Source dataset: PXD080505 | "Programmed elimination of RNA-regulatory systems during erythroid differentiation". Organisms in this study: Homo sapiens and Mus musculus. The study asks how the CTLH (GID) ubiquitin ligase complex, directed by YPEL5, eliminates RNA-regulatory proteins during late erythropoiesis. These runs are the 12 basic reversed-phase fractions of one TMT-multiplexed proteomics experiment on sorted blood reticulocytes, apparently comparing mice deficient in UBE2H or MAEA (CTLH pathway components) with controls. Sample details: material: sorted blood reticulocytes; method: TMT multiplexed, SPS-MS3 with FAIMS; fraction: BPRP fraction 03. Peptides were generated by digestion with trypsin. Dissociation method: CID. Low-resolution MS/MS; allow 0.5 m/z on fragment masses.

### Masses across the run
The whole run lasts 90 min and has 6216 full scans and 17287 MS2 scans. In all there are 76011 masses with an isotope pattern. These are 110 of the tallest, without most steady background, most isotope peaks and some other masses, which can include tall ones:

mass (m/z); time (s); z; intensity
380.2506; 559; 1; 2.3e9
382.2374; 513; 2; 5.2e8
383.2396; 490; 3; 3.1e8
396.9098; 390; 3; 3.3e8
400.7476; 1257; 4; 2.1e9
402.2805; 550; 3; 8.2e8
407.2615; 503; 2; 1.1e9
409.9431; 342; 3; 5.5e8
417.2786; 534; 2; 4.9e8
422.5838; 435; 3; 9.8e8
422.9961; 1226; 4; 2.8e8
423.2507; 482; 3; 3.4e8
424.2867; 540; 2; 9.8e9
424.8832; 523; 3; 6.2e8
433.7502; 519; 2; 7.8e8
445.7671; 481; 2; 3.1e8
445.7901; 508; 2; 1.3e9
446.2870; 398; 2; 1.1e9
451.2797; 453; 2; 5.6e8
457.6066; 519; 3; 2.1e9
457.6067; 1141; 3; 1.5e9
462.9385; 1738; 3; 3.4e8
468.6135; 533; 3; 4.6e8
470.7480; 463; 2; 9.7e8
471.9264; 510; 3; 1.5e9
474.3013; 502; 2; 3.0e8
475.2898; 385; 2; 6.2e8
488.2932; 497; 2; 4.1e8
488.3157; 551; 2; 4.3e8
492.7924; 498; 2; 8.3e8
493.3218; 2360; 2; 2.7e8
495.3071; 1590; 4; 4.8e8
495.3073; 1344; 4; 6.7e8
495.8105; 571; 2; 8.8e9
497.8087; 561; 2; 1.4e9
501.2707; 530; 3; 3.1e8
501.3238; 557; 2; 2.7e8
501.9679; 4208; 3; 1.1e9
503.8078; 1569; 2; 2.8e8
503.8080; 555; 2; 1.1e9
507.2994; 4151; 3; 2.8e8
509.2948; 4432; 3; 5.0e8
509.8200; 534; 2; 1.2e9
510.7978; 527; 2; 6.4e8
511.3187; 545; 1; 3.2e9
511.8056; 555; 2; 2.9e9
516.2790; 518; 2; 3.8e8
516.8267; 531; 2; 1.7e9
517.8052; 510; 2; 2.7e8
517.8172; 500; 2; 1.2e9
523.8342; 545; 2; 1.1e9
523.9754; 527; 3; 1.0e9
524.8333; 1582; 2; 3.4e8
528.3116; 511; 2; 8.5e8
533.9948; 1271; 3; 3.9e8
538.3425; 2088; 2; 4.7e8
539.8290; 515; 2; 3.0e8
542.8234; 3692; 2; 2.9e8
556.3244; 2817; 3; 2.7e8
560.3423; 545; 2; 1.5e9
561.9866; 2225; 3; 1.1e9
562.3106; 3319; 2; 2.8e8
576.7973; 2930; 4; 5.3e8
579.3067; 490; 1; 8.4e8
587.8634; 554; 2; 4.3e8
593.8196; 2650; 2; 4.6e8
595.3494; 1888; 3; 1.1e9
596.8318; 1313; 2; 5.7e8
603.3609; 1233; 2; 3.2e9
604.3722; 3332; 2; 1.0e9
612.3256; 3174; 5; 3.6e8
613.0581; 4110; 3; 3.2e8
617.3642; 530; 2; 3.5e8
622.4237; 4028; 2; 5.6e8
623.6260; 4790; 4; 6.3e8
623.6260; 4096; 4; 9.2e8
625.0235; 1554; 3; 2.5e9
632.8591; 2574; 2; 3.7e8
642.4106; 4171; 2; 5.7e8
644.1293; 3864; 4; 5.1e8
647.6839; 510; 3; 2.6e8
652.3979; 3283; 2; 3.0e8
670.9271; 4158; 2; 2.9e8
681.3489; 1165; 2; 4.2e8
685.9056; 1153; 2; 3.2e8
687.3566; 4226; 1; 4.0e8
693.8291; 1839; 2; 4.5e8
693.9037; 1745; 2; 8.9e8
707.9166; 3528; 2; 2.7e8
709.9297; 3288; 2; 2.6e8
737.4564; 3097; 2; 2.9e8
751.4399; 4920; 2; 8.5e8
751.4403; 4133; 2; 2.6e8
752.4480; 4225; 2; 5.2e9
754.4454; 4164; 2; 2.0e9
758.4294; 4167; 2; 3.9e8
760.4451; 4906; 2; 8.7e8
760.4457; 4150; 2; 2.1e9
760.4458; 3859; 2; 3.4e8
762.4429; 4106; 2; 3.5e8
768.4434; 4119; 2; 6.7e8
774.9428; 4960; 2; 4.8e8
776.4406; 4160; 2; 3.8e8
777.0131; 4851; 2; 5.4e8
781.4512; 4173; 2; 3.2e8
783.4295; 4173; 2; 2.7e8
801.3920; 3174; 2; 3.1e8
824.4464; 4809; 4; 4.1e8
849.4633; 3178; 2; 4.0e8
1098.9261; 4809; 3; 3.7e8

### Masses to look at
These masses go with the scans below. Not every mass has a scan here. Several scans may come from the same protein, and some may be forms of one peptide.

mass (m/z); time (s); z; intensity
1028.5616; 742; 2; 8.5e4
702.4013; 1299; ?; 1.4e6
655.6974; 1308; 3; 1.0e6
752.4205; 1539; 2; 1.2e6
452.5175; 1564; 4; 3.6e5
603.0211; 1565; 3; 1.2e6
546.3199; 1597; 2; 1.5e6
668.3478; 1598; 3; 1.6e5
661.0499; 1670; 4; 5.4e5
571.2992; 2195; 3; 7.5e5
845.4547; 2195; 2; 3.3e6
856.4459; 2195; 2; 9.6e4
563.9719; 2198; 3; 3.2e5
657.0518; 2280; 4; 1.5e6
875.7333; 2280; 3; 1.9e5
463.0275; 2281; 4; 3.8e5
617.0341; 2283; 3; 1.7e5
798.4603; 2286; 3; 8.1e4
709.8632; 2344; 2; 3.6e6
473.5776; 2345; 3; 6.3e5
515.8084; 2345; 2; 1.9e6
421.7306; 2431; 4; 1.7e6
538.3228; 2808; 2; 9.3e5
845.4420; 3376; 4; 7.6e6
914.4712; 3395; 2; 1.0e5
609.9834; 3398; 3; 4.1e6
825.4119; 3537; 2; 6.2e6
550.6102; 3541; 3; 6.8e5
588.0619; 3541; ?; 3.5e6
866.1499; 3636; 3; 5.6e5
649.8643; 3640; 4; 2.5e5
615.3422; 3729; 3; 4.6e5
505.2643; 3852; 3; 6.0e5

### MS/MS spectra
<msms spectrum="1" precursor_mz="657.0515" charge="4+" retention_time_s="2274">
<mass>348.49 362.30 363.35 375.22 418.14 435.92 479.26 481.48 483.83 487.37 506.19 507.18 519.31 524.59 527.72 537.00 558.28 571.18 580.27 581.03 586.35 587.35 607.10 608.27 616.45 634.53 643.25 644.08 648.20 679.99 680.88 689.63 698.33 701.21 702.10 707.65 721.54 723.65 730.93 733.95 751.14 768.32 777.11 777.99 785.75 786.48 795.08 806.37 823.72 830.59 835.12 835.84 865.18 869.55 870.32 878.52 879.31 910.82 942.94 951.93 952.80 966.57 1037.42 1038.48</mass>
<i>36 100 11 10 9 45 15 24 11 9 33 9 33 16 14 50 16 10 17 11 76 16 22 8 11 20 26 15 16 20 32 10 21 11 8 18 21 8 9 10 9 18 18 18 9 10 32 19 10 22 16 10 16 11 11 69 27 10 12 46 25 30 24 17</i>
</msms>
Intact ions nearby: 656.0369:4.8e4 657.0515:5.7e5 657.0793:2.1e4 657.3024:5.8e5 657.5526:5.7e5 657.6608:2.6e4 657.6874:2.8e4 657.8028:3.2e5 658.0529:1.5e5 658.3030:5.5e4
Marked peaks: 375.22 [y3]; 506.19 [y4]; 643.25 [y5]; 806.37 [y6]; 966.57 [y7]; 1037.42 [y8]; 519.31 [y8^2]; 634.53 [y10^2]; 698.33 [y11^2]; 733.95 [y12^2]; 835.12 [y14^2]; 878.52 [y15^2]; 951.93 [y16^2]; 680.88 [y17^3]; 418.14 [b2]; 586.35 [b4]; 723.65 [b5]; 362.30 [b5^2]; 435.92 [b6^2]; 479.26 [b7^2]; 537.00 [b8^2]; 679.99 [b11^2]; 795.08 [b13^2]; 830.59 [b14^2]; 507.18 [y4 M+1]; 587.35 [b4 M+1]; 1038.48 [y8 M+1]
Peptide call: [TMT6plex]-GMPAHFSDSAQTEAC[Carbamidomethyl]YHMLSR, confident
Source protein: Fermitin family homolog 3 (Fermt3, Q8K1B8)

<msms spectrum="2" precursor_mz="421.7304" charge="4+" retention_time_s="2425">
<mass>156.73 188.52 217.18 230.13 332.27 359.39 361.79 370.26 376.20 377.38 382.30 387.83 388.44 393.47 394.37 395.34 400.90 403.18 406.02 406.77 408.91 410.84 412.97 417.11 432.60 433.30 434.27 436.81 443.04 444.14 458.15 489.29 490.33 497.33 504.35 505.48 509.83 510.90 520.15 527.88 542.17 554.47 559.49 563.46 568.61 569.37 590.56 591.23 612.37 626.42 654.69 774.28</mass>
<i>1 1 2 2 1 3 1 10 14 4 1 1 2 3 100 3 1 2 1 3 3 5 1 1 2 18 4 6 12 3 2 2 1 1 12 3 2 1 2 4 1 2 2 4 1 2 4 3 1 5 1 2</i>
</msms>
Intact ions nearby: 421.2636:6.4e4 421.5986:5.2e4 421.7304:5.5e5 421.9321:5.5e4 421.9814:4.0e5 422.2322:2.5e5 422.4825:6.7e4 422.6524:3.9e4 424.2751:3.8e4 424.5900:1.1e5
Marked peaks: nothing assigned
Peptide call: unidentified

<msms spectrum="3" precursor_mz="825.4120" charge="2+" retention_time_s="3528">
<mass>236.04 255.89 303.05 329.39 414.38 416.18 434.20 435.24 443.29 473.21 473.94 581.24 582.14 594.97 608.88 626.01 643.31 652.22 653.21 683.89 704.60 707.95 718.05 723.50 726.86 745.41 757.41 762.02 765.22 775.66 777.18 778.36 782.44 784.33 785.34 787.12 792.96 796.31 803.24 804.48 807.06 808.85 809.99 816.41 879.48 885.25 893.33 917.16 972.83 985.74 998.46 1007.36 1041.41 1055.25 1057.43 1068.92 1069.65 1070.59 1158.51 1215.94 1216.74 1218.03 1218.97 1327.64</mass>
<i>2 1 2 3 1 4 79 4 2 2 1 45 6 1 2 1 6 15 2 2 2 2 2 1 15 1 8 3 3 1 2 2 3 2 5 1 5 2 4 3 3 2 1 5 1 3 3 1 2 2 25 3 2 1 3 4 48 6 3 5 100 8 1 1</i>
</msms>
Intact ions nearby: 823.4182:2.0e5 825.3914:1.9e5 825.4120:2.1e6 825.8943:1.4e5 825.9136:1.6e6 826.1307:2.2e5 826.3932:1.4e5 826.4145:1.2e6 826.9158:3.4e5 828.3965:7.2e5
Marked peaks: 236.04 [y2]; 434.20 [y4]; 581.24 [y5]; 652.22 [y6]; 765.22 [y7]; 893.33 [y9]; 1007.36 [y10]; 473.21 [b2]; 643.31 [b4]; 757.41 [b5]; 998.46 [b8]; 1069.65 [b9]; 1216.74 [b10]; 416.18 [y4-H2O]; 816.41 [precursor-H2O^2]; 435.24 [y4 M+1]; 582.14 [y5 M+1]; 653.21 [y6 M+1]; 1070.59 [b9 M+1]
Peptide call: [TMT6plex]-ENGLNAGLAFPTGC[Carbamidomethyl], confident
Source protein: Methionine aminopeptidase 2 (Metap2, O08663)

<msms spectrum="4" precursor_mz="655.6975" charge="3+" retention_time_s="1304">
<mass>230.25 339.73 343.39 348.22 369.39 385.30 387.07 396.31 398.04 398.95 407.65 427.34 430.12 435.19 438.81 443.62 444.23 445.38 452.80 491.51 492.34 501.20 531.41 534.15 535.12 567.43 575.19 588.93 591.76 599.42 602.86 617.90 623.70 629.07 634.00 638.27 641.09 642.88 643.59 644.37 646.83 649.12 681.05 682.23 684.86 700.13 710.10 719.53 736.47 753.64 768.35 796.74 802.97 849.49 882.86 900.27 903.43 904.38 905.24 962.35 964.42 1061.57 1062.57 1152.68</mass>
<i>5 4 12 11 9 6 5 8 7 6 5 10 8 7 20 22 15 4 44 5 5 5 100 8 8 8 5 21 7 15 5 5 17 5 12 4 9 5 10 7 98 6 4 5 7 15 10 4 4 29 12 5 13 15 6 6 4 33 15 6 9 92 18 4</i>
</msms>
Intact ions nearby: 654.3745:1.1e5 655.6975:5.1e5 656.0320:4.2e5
Marked peaks: 369.39 [y3]; 567.43 [y5]; 768.35 [y7]; 964.42 [y9]; 1061.57 [y10]; 531.41 [y10^2]; 710.10 [y11^2]; 753.64 [y12^2]; 802.97 [y13^2]; 882.86 [y14^2]; 904.38 [b6]; 452.80 [b6^2]; 501.20 [b7^2]; 599.42 [b9^2]; 642.88 [b10^2]; 700.13 [b11^2]; 634.00 [b10-H2O^2]; 905.24 [b6 M+1]; 1062.57 [y10 M+1]
Peptide call: ISC[Carbamidomethyl]VSK[TMT6plex]PPVSNPTPPR, confident
Source protein: Dual specificity mitogen-activated protein kinase kinase 3 (Map2k3, O09110)

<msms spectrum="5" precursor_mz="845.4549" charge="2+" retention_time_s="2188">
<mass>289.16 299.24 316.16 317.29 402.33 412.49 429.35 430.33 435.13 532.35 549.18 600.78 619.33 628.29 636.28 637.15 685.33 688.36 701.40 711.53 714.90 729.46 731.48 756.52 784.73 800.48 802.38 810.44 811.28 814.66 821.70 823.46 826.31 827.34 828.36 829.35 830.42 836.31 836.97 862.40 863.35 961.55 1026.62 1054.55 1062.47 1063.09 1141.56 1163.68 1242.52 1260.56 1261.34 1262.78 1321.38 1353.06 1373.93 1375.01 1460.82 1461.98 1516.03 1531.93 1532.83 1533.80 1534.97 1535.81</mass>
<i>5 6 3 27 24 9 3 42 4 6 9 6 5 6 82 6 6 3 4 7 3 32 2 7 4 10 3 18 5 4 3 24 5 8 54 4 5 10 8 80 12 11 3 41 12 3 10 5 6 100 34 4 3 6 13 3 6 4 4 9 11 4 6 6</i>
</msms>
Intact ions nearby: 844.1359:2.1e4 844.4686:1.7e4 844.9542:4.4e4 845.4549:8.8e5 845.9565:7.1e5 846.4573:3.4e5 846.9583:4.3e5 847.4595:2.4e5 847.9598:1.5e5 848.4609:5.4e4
Marked peaks: 549.18 [y4]; 636.28 [y5]; 862.40 [y7]; 961.55 [y8]; 1062.47 [y9]; 1163.68 [y10]; 1260.56 [y11]; 1373.93 [y12]; 317.29 [b1]; 430.33 [b2]; 628.29 [b4]; 729.46 [b5]; 828.36 [b6]; 1054.55 [b8]; 1141.56 [b9]; 435.13 [y3-NH3]; 619.33 [y5-NH3]; 1242.52 [y11-H2O]; 412.49 [b2-H2O]; 711.53 [b5-H2O]; 810.44 [b6-H2O]; 289.16 [a1]; 402.33 [a2]; 701.40 [a5]; 800.48 [a6]; 1026.62 [a8]; 836.31 [precursor-H2O^2]; 637.15 [y5 M+1]; 811.28 [b6-H2O M+1]; 829.35 [b6 M+1]; 863.35 [y7 M+1]; 1375.01 [y12 M+1]
Peptide call: [TMT6plex]-SLPTTVPESPNYR, confident
Source protein: La-related protein 1 (Larp1, Q6ZQ58)

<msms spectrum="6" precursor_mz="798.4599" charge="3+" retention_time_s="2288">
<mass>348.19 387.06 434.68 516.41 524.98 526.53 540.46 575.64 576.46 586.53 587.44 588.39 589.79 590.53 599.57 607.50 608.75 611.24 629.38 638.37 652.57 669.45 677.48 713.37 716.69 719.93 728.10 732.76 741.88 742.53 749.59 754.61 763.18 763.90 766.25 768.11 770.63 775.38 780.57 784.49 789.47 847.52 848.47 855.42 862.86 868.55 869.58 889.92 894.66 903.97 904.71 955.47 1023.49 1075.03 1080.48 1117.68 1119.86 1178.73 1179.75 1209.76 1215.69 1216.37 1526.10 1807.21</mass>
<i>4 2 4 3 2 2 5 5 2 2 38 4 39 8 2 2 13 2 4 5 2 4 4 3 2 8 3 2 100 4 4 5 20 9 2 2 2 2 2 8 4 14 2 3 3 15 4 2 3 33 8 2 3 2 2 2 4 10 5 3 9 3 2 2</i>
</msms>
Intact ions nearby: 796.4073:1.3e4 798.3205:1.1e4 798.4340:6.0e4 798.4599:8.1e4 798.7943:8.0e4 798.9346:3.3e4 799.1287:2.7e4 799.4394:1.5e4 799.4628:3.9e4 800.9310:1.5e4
Marked peaks: 868.55 [y6]; 1215.69 [y9]; 608.75 [y9^2]; 540.46 [b7^2]; 1178.73 [b8]; 589.79 [b8^2]; 638.37 [b9^2]; 719.93 [b10^2]; 763.18 [b11^2]; 847.52 [b13^2]; 677.48 [y11-H2O^2]; 629.38 [b9-H2O^2]; 587.44 [b1 or y3]; 903.97 [y16^2 or b14^2]; 869.58 [y6 M+1]; 1179.75 [b8 M+1]
Peptide call: [TMT6plex]-K[TMT6plex]SSSSSGVPYSPAIPNK[TMT6plex], confident
Source protein: Exocyst complex component 7 (Exoc7, O35250)

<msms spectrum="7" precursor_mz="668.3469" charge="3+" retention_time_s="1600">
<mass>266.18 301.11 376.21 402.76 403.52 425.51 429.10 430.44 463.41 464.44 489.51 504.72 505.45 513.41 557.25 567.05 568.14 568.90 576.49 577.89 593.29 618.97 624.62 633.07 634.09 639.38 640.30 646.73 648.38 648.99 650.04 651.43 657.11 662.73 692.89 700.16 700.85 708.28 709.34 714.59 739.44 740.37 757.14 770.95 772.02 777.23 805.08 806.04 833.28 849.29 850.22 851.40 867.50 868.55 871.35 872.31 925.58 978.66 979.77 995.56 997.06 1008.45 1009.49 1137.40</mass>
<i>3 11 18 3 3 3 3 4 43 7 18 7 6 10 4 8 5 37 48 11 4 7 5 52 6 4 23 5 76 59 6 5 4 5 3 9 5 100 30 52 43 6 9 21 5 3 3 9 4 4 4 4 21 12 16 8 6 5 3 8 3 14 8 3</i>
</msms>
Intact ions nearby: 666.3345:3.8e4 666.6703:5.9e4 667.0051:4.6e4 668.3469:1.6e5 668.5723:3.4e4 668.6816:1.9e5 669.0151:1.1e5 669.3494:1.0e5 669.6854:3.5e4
Marked peaks: 376.21 [y1]; 463.41 [y2]; 576.49 [y3]; 739.44 [y4]; 867.50 [y5]; 995.56 [y6]; 567.05 [y7^2]; 648.38 [y8^2]; 806.04 [y11^2]; 593.29 [b3]; 708.28 [b4]; 871.35 [b5]; 1008.45 [b6]; 504.72 [b6^2]; 568.90 [b7^2]; 633.07 [b8^2]; 714.59 [b9^2]; 489.51 [y6-H2O^2]; 464.44 [y2 M+1]; 709.34 [b4 M+1]; 740.37 [y4 M+1]; 868.55 [y5 M+1]; 872.31 [b5 M+1]; 1009.49 [b6 M+1]
Peptide call: [TMT6plex]-YAEDYHQQYLSK[TMT6plex], confident
Source protein: Mitochondrial peptide methionine sulfoxide reductase (Msra, Q9D6Y7)

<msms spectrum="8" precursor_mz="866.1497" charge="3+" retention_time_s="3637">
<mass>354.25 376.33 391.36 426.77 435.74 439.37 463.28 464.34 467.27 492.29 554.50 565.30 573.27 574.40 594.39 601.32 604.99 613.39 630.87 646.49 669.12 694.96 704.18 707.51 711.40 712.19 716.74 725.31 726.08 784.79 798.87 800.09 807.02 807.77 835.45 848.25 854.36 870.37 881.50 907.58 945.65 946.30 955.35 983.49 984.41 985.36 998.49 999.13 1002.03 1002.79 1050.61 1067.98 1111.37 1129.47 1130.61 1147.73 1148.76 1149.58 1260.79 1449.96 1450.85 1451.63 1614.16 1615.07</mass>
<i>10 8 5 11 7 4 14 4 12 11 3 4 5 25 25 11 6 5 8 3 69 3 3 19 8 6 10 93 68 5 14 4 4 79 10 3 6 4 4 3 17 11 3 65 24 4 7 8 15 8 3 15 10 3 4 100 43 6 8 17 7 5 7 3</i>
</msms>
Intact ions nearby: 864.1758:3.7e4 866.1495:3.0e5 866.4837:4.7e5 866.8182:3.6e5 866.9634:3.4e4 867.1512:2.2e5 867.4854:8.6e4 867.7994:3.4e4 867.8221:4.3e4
Marked peaks: 376.33 [y1]; 463.28 [y2]; 594.39 [y3]; 707.51 [y4]; 354.25 [y4^2]; 835.45 [y5]; 1050.61 [y7]; 1147.73 [y8]; 574.40 [y8^2]; 1260.79 [y9]; 630.87 [y9^2]; 694.96 [y10^2]; 807.77 [y12^2]; 998.49 [y16^2]; 601.32 [b3]; 870.37 [b6]; 435.74 [b6^2]; 983.49 [b7]; 492.29 [b7^2]; 604.99 [b9^2]; 669.12 [b10^2]; 1449.96 [b11]; 725.31 [b11^2]; 881.50 [b14^2]; 945.65 [b15^2]; 1002.03 [b16^2]; 1067.98 [b17^2]; 1111.37 [b18^2]; 1130.61 [y8-NH3]; 426.77 [b6-H2O^2]; 573.27 [a3]; 798.87 [y12-H2O^2 or y12-NH3^2]; 984.41 [b7 M+1]; 1148.76 [y8 M+1]; 1450.85 [b11 M+1]
Peptide call: [TMT6plex]-FSHPTALPQQLPSQQLMSK[TMT6plex], confident
Source protein: La-related protein 1 (Larp1, Q6ZQ58)

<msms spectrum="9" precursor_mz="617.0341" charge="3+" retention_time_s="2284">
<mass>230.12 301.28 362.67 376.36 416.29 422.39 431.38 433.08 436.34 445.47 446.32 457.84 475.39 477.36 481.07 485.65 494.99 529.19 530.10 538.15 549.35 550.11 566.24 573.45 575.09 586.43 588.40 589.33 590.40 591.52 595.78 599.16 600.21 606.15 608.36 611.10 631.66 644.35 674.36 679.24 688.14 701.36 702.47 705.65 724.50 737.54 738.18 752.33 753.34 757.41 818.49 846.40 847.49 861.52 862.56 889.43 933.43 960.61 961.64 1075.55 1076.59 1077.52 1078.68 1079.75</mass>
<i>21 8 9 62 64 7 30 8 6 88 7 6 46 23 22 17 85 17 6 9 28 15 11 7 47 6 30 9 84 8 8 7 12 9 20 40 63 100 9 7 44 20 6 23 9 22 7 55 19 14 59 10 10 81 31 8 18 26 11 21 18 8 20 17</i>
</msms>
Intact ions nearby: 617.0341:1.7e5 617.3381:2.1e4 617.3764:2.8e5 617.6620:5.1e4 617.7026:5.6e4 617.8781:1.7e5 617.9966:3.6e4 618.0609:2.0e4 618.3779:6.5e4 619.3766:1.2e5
Marked peaks: 376.36 [y1]; 475.39 [y2]; 588.40 [y3]; 861.52 [y5]; 960.61 [y6]; 481.07 [y6^2]; 549.35 [y7^2]; 752.33 [b5]; 889.43 [b6]; 445.47 [b6^2]; 494.99 [b7^2]; 575.09 [b8^2]; 631.66 [b9^2]; 688.14 [b10^2]; 737.54 [b11^2]; 436.34 [b6-H2O^2]; 431.38 [y5^2 or y9^3]; 701.36 [y4 or y10-H2O^2]; 611.10 [precursor-H2O^3]; 589.33 [y3 M+1]; 753.34 [b5 M+1]; 862.56 [y5 M+1]; 961.64 [y6 M+1]
Peptide call: [TMT6plex]-SIQGHHVC[Carbamidomethyl]LLVK[TMT6plex], confident
Source protein: AP-3 complex subunit delta-1 (Ap3d1, O54774)

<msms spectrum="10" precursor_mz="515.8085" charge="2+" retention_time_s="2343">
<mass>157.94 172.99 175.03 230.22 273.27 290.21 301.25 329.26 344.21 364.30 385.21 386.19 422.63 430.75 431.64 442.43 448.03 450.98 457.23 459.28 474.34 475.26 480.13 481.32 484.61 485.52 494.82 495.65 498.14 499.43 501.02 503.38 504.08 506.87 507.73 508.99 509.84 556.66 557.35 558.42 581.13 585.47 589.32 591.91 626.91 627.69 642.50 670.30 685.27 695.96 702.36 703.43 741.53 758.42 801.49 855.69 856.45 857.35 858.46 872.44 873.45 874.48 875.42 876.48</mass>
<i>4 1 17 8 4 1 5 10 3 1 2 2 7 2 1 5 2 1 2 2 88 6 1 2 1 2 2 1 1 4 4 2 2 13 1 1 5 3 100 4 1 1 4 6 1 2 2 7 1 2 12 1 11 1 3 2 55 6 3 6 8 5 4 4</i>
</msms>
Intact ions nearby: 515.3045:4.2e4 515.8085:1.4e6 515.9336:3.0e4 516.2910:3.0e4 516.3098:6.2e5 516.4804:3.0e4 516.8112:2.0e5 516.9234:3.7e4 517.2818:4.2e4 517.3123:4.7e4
Marked peaks: 175.03 [y1]; 474.34 [y4]; 589.32 [y5]; 702.36 [y6]; 329.26 [b1]; 442.43 [b2]; 557.35 [b3]; 670.30 [b4]; 741.53 [b5]; 856.45 [b6]; 273.27 [y2-NH3]; 344.21 [y3-NH3]; 301.25 [a1]; 506.87 [precursor-H2O^2]; 475.26 [y4 M+1]; 558.42 [b3 M+1]; 703.43 [y6 M+1]; 857.35 [b6 M+1]
Peptide call: [TMT6plex]-VLDLADR, confident
Source protein: E3 ubiquitin-protein ligase MARCHF5 (Marchf5, Q3KNM2)

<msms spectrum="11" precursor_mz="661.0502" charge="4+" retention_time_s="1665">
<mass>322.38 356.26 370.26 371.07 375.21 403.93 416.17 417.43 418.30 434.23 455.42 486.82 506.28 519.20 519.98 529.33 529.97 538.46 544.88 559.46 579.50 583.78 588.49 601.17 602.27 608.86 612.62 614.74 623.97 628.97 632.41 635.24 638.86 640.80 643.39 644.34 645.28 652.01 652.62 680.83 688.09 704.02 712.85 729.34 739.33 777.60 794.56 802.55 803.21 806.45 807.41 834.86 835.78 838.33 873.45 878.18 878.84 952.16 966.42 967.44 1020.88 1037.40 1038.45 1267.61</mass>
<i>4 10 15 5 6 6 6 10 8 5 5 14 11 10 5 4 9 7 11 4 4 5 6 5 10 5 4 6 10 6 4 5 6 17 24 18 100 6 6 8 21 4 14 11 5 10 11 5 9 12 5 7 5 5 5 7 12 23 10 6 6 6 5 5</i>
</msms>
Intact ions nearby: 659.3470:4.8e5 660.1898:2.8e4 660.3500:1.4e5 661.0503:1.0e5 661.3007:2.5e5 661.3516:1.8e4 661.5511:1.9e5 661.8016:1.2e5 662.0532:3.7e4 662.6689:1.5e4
Against scan 1, this peptide measures about 15.99 Da heavier. The peaks in common include scan 1's y4, y5, y6, y7, y8, y14^2, y15^2 and y16^2. Shifted by that mass, divided by the ion's charge: that scan's b2 to 434.23, b4 to 602.27, b5 to 739.33, b5^2 to 370.26, b8^2 to 544.88.
Marked peaks: 375.21 [y3]; 506.28 [y4]; 643.39 [y5]; 806.45 [y6]; 966.42 [y7]; 1037.40 [y8]; 583.78 [y9^2]; 1267.61 [y10]; 777.60 [y13^2]; 834.86 [y14^2]; 878.84 [y15^2]; 952.16 [y16^2]; 434.23 [b2]; 602.27 [b4]; 739.33 [b5]; 370.26 [b5^2]; 544.88 [b8^2]; 623.97 [b10^2]; 688.09 [b11^2]; 803.21 [b13^2]; 838.33 [b14^2]; 712.85 [b17^3]; 729.34 [b12-H2O^2]; 807.41 [y6 M+1]; 967.44 [y7 M+1]; 1038.45 [y8 M+1]
Peptide call: [TMT6plex]-GM[Oxidation]PAHFSDSAQTEAC[Carbamidomethyl]YHMLSR, confident
Source protein: Fermitin family homolog 3 (Fermt3, Q8K1B8)

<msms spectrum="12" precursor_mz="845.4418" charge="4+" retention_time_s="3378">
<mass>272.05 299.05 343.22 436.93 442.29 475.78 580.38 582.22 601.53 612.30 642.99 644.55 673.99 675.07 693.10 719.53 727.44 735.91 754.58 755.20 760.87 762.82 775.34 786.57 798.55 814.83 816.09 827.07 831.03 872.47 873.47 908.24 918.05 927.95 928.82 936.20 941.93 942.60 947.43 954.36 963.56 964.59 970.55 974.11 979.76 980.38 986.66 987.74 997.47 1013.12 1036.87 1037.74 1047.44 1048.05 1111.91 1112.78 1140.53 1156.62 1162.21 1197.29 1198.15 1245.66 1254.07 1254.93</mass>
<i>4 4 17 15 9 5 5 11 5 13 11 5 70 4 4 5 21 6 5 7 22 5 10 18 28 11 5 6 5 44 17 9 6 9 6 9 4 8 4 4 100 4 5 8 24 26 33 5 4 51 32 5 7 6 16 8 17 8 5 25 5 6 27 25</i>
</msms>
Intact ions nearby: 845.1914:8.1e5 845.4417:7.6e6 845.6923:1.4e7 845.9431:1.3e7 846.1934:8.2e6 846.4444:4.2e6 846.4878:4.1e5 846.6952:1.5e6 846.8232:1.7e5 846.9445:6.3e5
Marked peaks: 272.05 [y2]; 343.22 [y3]; 442.29 [y4]; 612.30 [y6]; 775.34 [y7]; 872.47 [y8]; 436.93 [y8^2]; 986.66 [y9]; 1156.62 [y11]; 727.44 [y14^2]; 762.82 [y15^2]; 673.99 [b11^2]; 786.57 [b13^2]; 814.83 [b14^2]; 927.95 [b16^2]; 963.56 [b17^2]; 1047.44 [b19^2]; 1111.91 [b20^2]; 1140.53 [b21^2]; 1197.29 [b22^2]; 1254.07 [b23^2]; 873.47 [y8 M+1]; 987.74 [y9 M+1]
Peptide call: [TMT6plex]-AGGSN[Deamidated]GGSGNK[TMT6plex]PQGPEAPAEGLNPYGLVAPR, tentative or [TMT6plex]-AGGSNGGSGN[Deamidated]K[TMT6plex]PQGPEAPAEGLNPYGLVAPR, doubtful
These differ only in where the modification sits.
Source protein: Fermitin family homolog 3 (Fermt3, Q8K1B8), if the peptide is right

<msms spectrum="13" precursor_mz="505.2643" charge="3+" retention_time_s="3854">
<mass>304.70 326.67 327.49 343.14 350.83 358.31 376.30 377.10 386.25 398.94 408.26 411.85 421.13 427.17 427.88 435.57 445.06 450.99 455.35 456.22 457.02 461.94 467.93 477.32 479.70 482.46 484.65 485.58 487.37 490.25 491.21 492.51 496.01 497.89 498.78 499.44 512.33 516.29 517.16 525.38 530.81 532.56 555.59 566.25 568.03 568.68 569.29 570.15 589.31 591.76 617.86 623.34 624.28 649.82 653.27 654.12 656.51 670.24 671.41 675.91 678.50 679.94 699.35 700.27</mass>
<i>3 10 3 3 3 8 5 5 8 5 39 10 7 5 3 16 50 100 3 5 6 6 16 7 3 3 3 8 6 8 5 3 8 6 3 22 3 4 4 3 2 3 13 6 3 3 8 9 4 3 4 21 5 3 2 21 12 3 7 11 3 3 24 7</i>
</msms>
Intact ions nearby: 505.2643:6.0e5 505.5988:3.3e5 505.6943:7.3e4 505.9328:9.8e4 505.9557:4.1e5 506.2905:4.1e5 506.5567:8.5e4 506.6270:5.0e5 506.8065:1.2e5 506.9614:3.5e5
Marked peaks: nothing assigned
Peptide call: unassigned

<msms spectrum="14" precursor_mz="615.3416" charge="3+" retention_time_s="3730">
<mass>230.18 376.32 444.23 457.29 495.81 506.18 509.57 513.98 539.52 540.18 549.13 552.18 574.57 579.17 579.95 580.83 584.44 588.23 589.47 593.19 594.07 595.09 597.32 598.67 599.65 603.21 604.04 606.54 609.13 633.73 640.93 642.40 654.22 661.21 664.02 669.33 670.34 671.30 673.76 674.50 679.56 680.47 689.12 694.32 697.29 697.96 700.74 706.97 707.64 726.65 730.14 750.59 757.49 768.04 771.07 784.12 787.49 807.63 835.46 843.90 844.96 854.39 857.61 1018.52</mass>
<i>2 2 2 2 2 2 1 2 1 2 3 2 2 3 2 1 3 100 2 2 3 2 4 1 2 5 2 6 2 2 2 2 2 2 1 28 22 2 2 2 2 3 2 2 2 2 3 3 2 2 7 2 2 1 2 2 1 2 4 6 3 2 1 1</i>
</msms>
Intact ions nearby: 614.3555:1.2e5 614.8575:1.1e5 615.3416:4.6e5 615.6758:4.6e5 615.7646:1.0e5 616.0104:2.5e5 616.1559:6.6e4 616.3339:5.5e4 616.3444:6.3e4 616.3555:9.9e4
Marked peaks: nothing assigned
Peptide call: unknown

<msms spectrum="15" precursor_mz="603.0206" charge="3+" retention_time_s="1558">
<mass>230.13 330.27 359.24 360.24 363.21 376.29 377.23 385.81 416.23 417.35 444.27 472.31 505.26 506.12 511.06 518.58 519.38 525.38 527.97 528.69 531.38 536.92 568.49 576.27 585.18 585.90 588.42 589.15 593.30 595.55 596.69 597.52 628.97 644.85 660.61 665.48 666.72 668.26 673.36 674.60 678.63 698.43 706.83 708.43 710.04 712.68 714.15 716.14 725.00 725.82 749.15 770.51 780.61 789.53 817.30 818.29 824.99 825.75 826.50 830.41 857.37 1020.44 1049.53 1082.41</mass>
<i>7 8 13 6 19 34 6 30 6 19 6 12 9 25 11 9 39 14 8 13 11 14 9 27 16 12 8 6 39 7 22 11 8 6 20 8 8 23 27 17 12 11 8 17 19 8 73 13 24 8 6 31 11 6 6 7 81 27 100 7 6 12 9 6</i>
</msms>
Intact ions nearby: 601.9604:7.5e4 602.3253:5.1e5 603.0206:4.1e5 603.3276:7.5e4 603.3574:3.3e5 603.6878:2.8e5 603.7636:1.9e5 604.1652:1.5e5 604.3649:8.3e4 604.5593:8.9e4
Marked peaks: 376.29 [y1]; 505.26 [y2]; 576.27 [y3]; 673.36 [y4]; 770.51 [y5]; 385.81 [y5^2]; 857.37 [y6]; 1082.41 [y9]; 668.26 [y11^2]; 725.00 [y12^2]; 472.31 [b2]; 363.21 [b4^2]; 519.38 [b8^2]; 708.43 [b4-NH3]; 444.27 [a2]; 359.24 [b1 or y1-NH3]; 377.23 [y1 M+1]
Peptide call: [TMT6plex]-ELPRPGASPPAEK[TMT6plex], confident
Source protein: GTP cyclohydrolase 1 (Gch1, Q05915)

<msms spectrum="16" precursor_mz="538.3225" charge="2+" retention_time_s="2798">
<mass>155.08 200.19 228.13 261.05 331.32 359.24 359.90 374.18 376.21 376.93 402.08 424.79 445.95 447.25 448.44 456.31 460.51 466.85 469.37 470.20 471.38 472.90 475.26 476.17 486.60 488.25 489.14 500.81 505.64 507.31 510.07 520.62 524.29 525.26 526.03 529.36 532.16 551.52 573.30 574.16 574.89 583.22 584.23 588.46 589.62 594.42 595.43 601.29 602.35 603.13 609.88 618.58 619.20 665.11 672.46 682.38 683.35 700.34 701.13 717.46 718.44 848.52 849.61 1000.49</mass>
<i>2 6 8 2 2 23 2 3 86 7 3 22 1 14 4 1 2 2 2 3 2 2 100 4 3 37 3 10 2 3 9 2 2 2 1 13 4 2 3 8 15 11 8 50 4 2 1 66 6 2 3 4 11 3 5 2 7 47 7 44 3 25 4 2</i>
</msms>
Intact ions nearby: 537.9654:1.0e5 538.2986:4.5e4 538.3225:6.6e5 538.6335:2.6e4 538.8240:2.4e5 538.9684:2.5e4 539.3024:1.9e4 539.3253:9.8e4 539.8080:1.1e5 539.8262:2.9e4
Marked peaks: 376.21 [y1]; 475.26 [y2]; 588.46 [y3]; 717.46 [y4]; 848.52 [y5]; 424.79 [y5^2]; 228.13 [b2]; 488.25 [b4]; 601.29 [b5]; 700.34 [b6]; 470.20 [b4-H2O]; 583.22 [b5-H2O]; 682.38 [b6-H2O]; 683.35 [b6-NH3]; 200.19 [a2]; 331.32 [a3]; 573.30 [a5]; 672.46 [a6]; 529.36 [precursor-H2O^2]; 476.17 [y2 M+1]; 489.14 [b4 M+1]; 589.62 [y3 M+1]; 602.35 [b5 M+1]; 718.44 [y4 M+1]; 849.61 [y5 M+1]
Peptide call: NLMEIVK[TMT6plex], confident
Source protein: AP-3 complex subunit delta-1 (Ap3d1, O54774)

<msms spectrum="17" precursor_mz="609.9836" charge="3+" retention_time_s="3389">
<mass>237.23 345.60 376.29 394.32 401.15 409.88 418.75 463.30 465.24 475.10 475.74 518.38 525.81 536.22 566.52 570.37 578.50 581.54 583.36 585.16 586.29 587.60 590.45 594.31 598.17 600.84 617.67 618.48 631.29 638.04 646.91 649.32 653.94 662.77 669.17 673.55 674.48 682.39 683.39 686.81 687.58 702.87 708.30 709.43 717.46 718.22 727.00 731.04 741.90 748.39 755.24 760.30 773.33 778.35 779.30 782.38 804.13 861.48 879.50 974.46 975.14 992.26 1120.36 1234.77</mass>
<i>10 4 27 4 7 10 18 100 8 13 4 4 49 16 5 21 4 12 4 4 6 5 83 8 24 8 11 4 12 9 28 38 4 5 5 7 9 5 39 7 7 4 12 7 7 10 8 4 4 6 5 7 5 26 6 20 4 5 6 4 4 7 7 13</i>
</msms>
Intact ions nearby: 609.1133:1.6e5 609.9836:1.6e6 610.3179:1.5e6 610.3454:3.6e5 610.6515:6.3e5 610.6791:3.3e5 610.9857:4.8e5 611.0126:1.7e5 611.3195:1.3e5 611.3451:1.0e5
Marked peaks: 376.29 [y1]; 463.30 [y2]; 594.31 [y3]; 708.30 [y4]; 418.75 [y5^2]; 525.81 [y7^2]; 590.45 [y8^2]; 646.91 [y9^2]; 682.39 [y10^2]; 782.38 [y12^2]; 465.24 [b4]; 536.22 [b5]; 649.32 [b6]; 778.35 [b7]; 879.50 [b8]; 617.67 [b11^2]; 683.39 [b12^2]; 727.00 [b13^2]; 581.54 [y8-H2O^2]; 638.04 [y9-H2O^2]; 631.29 [b6-H2O]; 861.48 [b8-H2O]; 974.46 [b9-H2O]; 674.48 [b12-H2O^2]; 718.22 [y11^2 or b13-H2O^2]; 709.43 [y4 M+1]; 779.30 [b7 M+1]
Peptide call: TYEAALETIQNMSK[TMT6plex], confident
Source protein: 26S proteasome non-ATPase regulatory subunit 11 (Psmd11, Q8BG32)

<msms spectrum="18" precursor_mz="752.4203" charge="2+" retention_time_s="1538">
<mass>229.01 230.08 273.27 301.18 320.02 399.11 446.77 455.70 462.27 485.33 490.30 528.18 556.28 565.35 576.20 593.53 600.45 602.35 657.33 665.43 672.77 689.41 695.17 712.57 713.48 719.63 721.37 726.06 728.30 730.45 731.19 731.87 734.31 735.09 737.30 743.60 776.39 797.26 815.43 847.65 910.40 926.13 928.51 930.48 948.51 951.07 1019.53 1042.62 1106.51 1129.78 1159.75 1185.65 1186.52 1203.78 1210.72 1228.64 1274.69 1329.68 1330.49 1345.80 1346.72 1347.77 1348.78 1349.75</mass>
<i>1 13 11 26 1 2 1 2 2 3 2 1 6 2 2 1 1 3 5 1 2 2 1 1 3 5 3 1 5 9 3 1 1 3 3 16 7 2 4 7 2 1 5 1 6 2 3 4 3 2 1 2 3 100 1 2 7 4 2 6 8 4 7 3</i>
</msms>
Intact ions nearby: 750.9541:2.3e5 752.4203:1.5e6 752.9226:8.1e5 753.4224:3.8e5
Marked peaks: 462.27 [y4]; 576.20 [y5]; 776.39 [y7]; 948.51 [y9]; 1019.53 [y10]; 1106.51 [y11]; 1203.78 [y12]; 602.35 [y12^2]; 301.18 [b1]; 485.33 [b3]; 556.28 [b4]; 657.33 [b5]; 728.30 [b6]; 815.43 [b7]; 928.51 [b8]; 1042.62 [b9]; 1228.64 [b11]; 1329.68 [b12]; 1185.65 [y12-H2O]; 1186.52 [y12-NH3]; 910.40 [b8-H2O]; 273.27 [a1]; 743.60 [precursor-H2O^2]; 1330.49 [b12 M+1]
Peptide call: [TMT6plex]-APSATASLNSVTR, confident
Source protein: DnaJ homolog subfamily C member 21 (Dnajc21, E9Q8D0)

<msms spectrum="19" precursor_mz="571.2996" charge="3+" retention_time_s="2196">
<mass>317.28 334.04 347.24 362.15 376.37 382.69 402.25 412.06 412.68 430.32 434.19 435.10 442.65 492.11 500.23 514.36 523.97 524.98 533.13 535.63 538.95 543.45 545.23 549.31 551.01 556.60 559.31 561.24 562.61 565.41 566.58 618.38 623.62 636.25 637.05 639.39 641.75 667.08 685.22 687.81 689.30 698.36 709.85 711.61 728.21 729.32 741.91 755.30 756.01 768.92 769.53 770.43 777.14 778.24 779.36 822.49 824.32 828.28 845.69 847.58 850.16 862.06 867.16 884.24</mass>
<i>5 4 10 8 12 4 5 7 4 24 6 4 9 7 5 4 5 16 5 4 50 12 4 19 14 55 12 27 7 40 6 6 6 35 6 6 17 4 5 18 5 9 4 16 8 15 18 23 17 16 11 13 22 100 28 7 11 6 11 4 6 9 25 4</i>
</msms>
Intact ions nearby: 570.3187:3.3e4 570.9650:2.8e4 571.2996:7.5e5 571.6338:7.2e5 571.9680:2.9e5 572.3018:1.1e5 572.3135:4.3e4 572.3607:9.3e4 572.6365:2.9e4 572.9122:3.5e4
Against scan 5, the neutral mass is about 21.98 Da heavier. Shared peaks include that scan's b1, b2, b5, y4 and y5. Moved by the same mass: that scan's y7 to 884.24.
Marked peaks: 549.31 [y4]; 636.25 [y5]; 884.24 [y7]; 442.65 [y7^2]; 641.75 [y11^2]; 698.36 [y12^2]; 317.28 [b1]; 430.32 [b2]; 729.32 [b5]; 538.95 [b8^2]; 687.81 [b11^2]; 769.53 [b12^2]; 618.38 [y5-H2O]; 402.25 [a2]; 565.41 [precursor-H2O^3]; 637.05 [y5 M+1]
Peptide call: [TMT6plex]-SLPTTVPESPNYR with a sodium ion in place of a proton (+21.982 Da); the site is not settled, fairly confident
Source protein: La-related protein 1 (Larp1, Q6ZQ58)

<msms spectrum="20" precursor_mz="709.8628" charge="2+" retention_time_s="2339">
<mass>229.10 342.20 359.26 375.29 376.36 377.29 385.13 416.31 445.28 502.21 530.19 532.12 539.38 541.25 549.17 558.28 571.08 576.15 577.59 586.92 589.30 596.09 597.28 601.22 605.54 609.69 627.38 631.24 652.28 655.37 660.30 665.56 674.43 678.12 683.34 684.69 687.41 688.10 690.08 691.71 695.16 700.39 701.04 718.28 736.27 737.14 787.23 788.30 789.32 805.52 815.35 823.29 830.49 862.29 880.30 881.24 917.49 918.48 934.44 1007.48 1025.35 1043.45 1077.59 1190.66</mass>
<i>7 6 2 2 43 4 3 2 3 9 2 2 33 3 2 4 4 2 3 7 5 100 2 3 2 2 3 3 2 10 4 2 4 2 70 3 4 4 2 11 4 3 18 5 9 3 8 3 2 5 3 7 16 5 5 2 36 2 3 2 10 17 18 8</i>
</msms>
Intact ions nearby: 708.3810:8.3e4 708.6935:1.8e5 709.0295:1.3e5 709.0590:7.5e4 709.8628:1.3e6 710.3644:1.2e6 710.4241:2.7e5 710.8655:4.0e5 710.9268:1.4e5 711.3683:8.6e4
Marked peaks: 376.36 [y1]; 539.38 [y2]; 683.34 [y4]; 830.49 [y5]; 917.49 [y6]; 1077.59 [y7]; 1190.66 [y8]; 229.10 [b2]; 342.20 [b3]; 502.21 [b4]; 589.30 [b5]; 736.27 [b6]; 823.29 [b7]; 880.30 [b8]; 1043.45 [b9]; 359.26 [y1-NH3]; 718.28 [b6-H2O]; 862.29 [b8-H2O]; 1025.35 [b9-H2O]; 596.09 [y8^2 or y3]; 701.04 [precursor-H2O^2]; 377.29 [y1 M+1]; 737.14 [b6 M+1]; 881.24 [b8 M+1]; 918.48 [y6 M+1]
Peptide call: VELC[Carbamidomethyl]SFSGYK[TMT6plex], confident
Source protein: Large ribosomal subunit protein eL24 (Rpl24, Q8BP67)

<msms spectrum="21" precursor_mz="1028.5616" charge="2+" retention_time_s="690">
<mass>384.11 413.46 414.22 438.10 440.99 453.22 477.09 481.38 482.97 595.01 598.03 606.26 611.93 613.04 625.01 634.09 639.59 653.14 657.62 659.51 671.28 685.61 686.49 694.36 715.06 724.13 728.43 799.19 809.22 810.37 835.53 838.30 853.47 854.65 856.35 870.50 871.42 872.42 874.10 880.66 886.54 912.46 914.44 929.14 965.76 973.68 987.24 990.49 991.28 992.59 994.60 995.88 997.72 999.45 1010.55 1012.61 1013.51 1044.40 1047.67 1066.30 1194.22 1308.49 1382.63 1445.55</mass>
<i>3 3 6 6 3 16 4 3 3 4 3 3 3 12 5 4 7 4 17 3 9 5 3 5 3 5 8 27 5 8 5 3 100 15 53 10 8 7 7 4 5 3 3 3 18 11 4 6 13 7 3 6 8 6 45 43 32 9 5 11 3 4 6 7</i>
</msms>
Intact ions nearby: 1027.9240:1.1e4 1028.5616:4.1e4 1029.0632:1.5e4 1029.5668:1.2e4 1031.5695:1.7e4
Marked peaks: nothing assigned
Peptide call: unidentified

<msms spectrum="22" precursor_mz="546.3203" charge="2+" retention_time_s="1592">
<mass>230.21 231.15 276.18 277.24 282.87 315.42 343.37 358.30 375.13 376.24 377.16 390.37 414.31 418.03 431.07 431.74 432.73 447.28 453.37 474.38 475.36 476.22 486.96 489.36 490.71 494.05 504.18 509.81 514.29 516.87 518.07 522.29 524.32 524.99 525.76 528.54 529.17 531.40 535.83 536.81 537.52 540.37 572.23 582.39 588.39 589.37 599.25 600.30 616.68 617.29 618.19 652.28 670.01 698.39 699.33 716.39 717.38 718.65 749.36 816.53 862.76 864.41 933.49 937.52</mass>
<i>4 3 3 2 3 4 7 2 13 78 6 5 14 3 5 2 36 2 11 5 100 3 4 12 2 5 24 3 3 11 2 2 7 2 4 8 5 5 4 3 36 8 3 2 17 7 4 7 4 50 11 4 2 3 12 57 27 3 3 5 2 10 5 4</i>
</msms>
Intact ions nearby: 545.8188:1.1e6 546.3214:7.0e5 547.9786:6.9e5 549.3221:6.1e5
Against scan 16, the neutral mass is about 16.00 Da heavier. The peaks in common include scan 16's y1, y2 and y3. Shifted by that mass, divided by the ion's charge: that scan's b4 to 504.18, b5 to 617.29, b6 to 716.39, y5 to 864.41, y5^2 to 432.73.
Marked peaks: 376.24 [y1]; 475.36 [y2]; 588.39 [y3]; 864.41 [y5]; 432.73 [y5^2]; 489.36 [y6^2]; 375.13 [b3]; 504.18 [b4]; 617.29 [b5]; 716.39 [b6]; 599.25 [b5-H2O]; 600.30 [b5-NH3]; 698.39 [b6-H2O]; 699.33 [b6-NH3]; 537.52 [precursor-H2O^2]; 377.16 [y1 M+1]; 618.19 [b5 M+1]
Peptide call: NLM[Oxidation]EIVK[TMT6plex], confident
Source protein: AP-3 complex subunit delta-1 (Ap3d1, O54774)

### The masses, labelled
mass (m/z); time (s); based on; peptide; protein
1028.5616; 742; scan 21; unlabelled; -
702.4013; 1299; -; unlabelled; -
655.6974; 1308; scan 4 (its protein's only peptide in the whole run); ISC[Carbamidomethyl]VSK[TMT6plex]PPVSNPTPPR; Map2k3 (rests on one peptide)
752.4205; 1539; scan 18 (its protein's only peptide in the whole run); [TMT6plex]-APSATASLNSVTR; Dnajc21 (rests on one peptide)
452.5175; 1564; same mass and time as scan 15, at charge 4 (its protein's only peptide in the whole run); [TMT6plex]-ELPRPGASPPAEK[TMT6plex]; Gch1 (rests on one peptide)
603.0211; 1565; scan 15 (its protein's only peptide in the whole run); [TMT6plex]-ELPRPGASPPAEK[TMT6plex]; Gch1 (rests on one peptide)
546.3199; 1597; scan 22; NLM[Oxidation]EIVK[TMT6plex]; Ap3d1
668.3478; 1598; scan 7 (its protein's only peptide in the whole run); [TMT6plex]-YAEDYHQQYLSK[TMT6plex]; Msra (rests on one peptide)
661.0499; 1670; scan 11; [TMT6plex]-GM[Oxidation]PAHFSDSAQTEAC[Carbamidomethyl]YHMLSR; Fermt3
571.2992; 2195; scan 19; [TMT6plex]-SLPTTVPESPNYR with a sodium ion in place of a proton (+21.982 Da) (unlocalised); Larp1
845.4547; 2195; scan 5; [TMT6plex]-SLPTTVPESPNYR; Larp1
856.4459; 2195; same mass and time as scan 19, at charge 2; [TMT6plex]-SLPTTVPESPNYR + a sodium ion in place of a proton (+21.982 Da) (site open); Larp1
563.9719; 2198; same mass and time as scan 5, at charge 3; [TMT6plex]-SLPTTVPESPNYR; Larp1
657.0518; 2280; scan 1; [TMT6plex]-GMPAHFSDSAQTEAC[Carbamidomethyl]YHMLSR; Fermt3
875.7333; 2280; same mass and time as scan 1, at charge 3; [TMT6plex]-GMPAHFSDSAQTEAC[Carbamidomethyl]YHMLSR; Fermt3
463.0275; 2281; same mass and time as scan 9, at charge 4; [TMT6plex]-SIQGHHVC[Carbamidomethyl]LLVK[TMT6plex]; Ap3d1
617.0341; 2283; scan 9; [TMT6plex]-SIQGHHVC[Carbamidomethyl]LLVK[TMT6plex]; Ap3d1
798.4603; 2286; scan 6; [TMT6plex]-K[TMT6plex]SSSSSGVPYSPAIPNK[TMT6plex]; Exoc7
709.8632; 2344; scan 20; VELC[Carbamidomethyl]SFSGYK[TMT6plex]; Rpl24
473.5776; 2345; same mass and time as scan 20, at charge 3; VELC[Carbamidomethyl]SFSGYK[TMT6plex]; Rpl24
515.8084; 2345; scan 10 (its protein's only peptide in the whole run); [TMT6plex]-VLDLADR; Marchf5 (rests on one peptide)
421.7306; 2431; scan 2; unlabelled; -
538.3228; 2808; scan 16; NLMEIVK[TMT6plex]; Ap3d1
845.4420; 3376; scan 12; [TMT6plex]-AGGSN[Deamidated]GGSGNK[TMT6plex]PQGPEAPAEGLNPYGLVAPR (only a guess); Fermt3, if the peptide is right
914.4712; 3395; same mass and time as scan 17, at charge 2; TYEAALETIQNMSK[TMT6plex]; Psmd11
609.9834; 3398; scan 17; TYEAALETIQNMSK[TMT6plex]; Psmd11
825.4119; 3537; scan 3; [TMT6plex]-ENGLNAGLAFPTGC[Carbamidomethyl]; Metap2
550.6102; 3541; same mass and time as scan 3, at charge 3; [TMT6plex]-ENGLNAGLAFPTGC[Carbamidomethyl]; Metap2
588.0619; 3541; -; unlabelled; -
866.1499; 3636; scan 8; [TMT6plex]-FSHPTALPQQLPSQQLMSK[TMT6plex]; Larp1
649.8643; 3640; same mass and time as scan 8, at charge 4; [TMT6plex]-FSHPTALPQQLPSQQLMSK[TMT6plex]; Larp1
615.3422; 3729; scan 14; unlabelled; -
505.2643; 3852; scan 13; unlabelled; -

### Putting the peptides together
- Scans 5, 8 and 19: 2 peptides of La-related protein 1 (Larp1, Q6ZQ58). These scans cover residues 556-574 and 743-755 of its 1072 residues.
- Scans 9, 16 and 22: 2 peptides of AP-3 complex subunit delta-1 (Ap3d1, O54774). These scans cover residues 372-378 and 1156-1167 of its 1199 residues.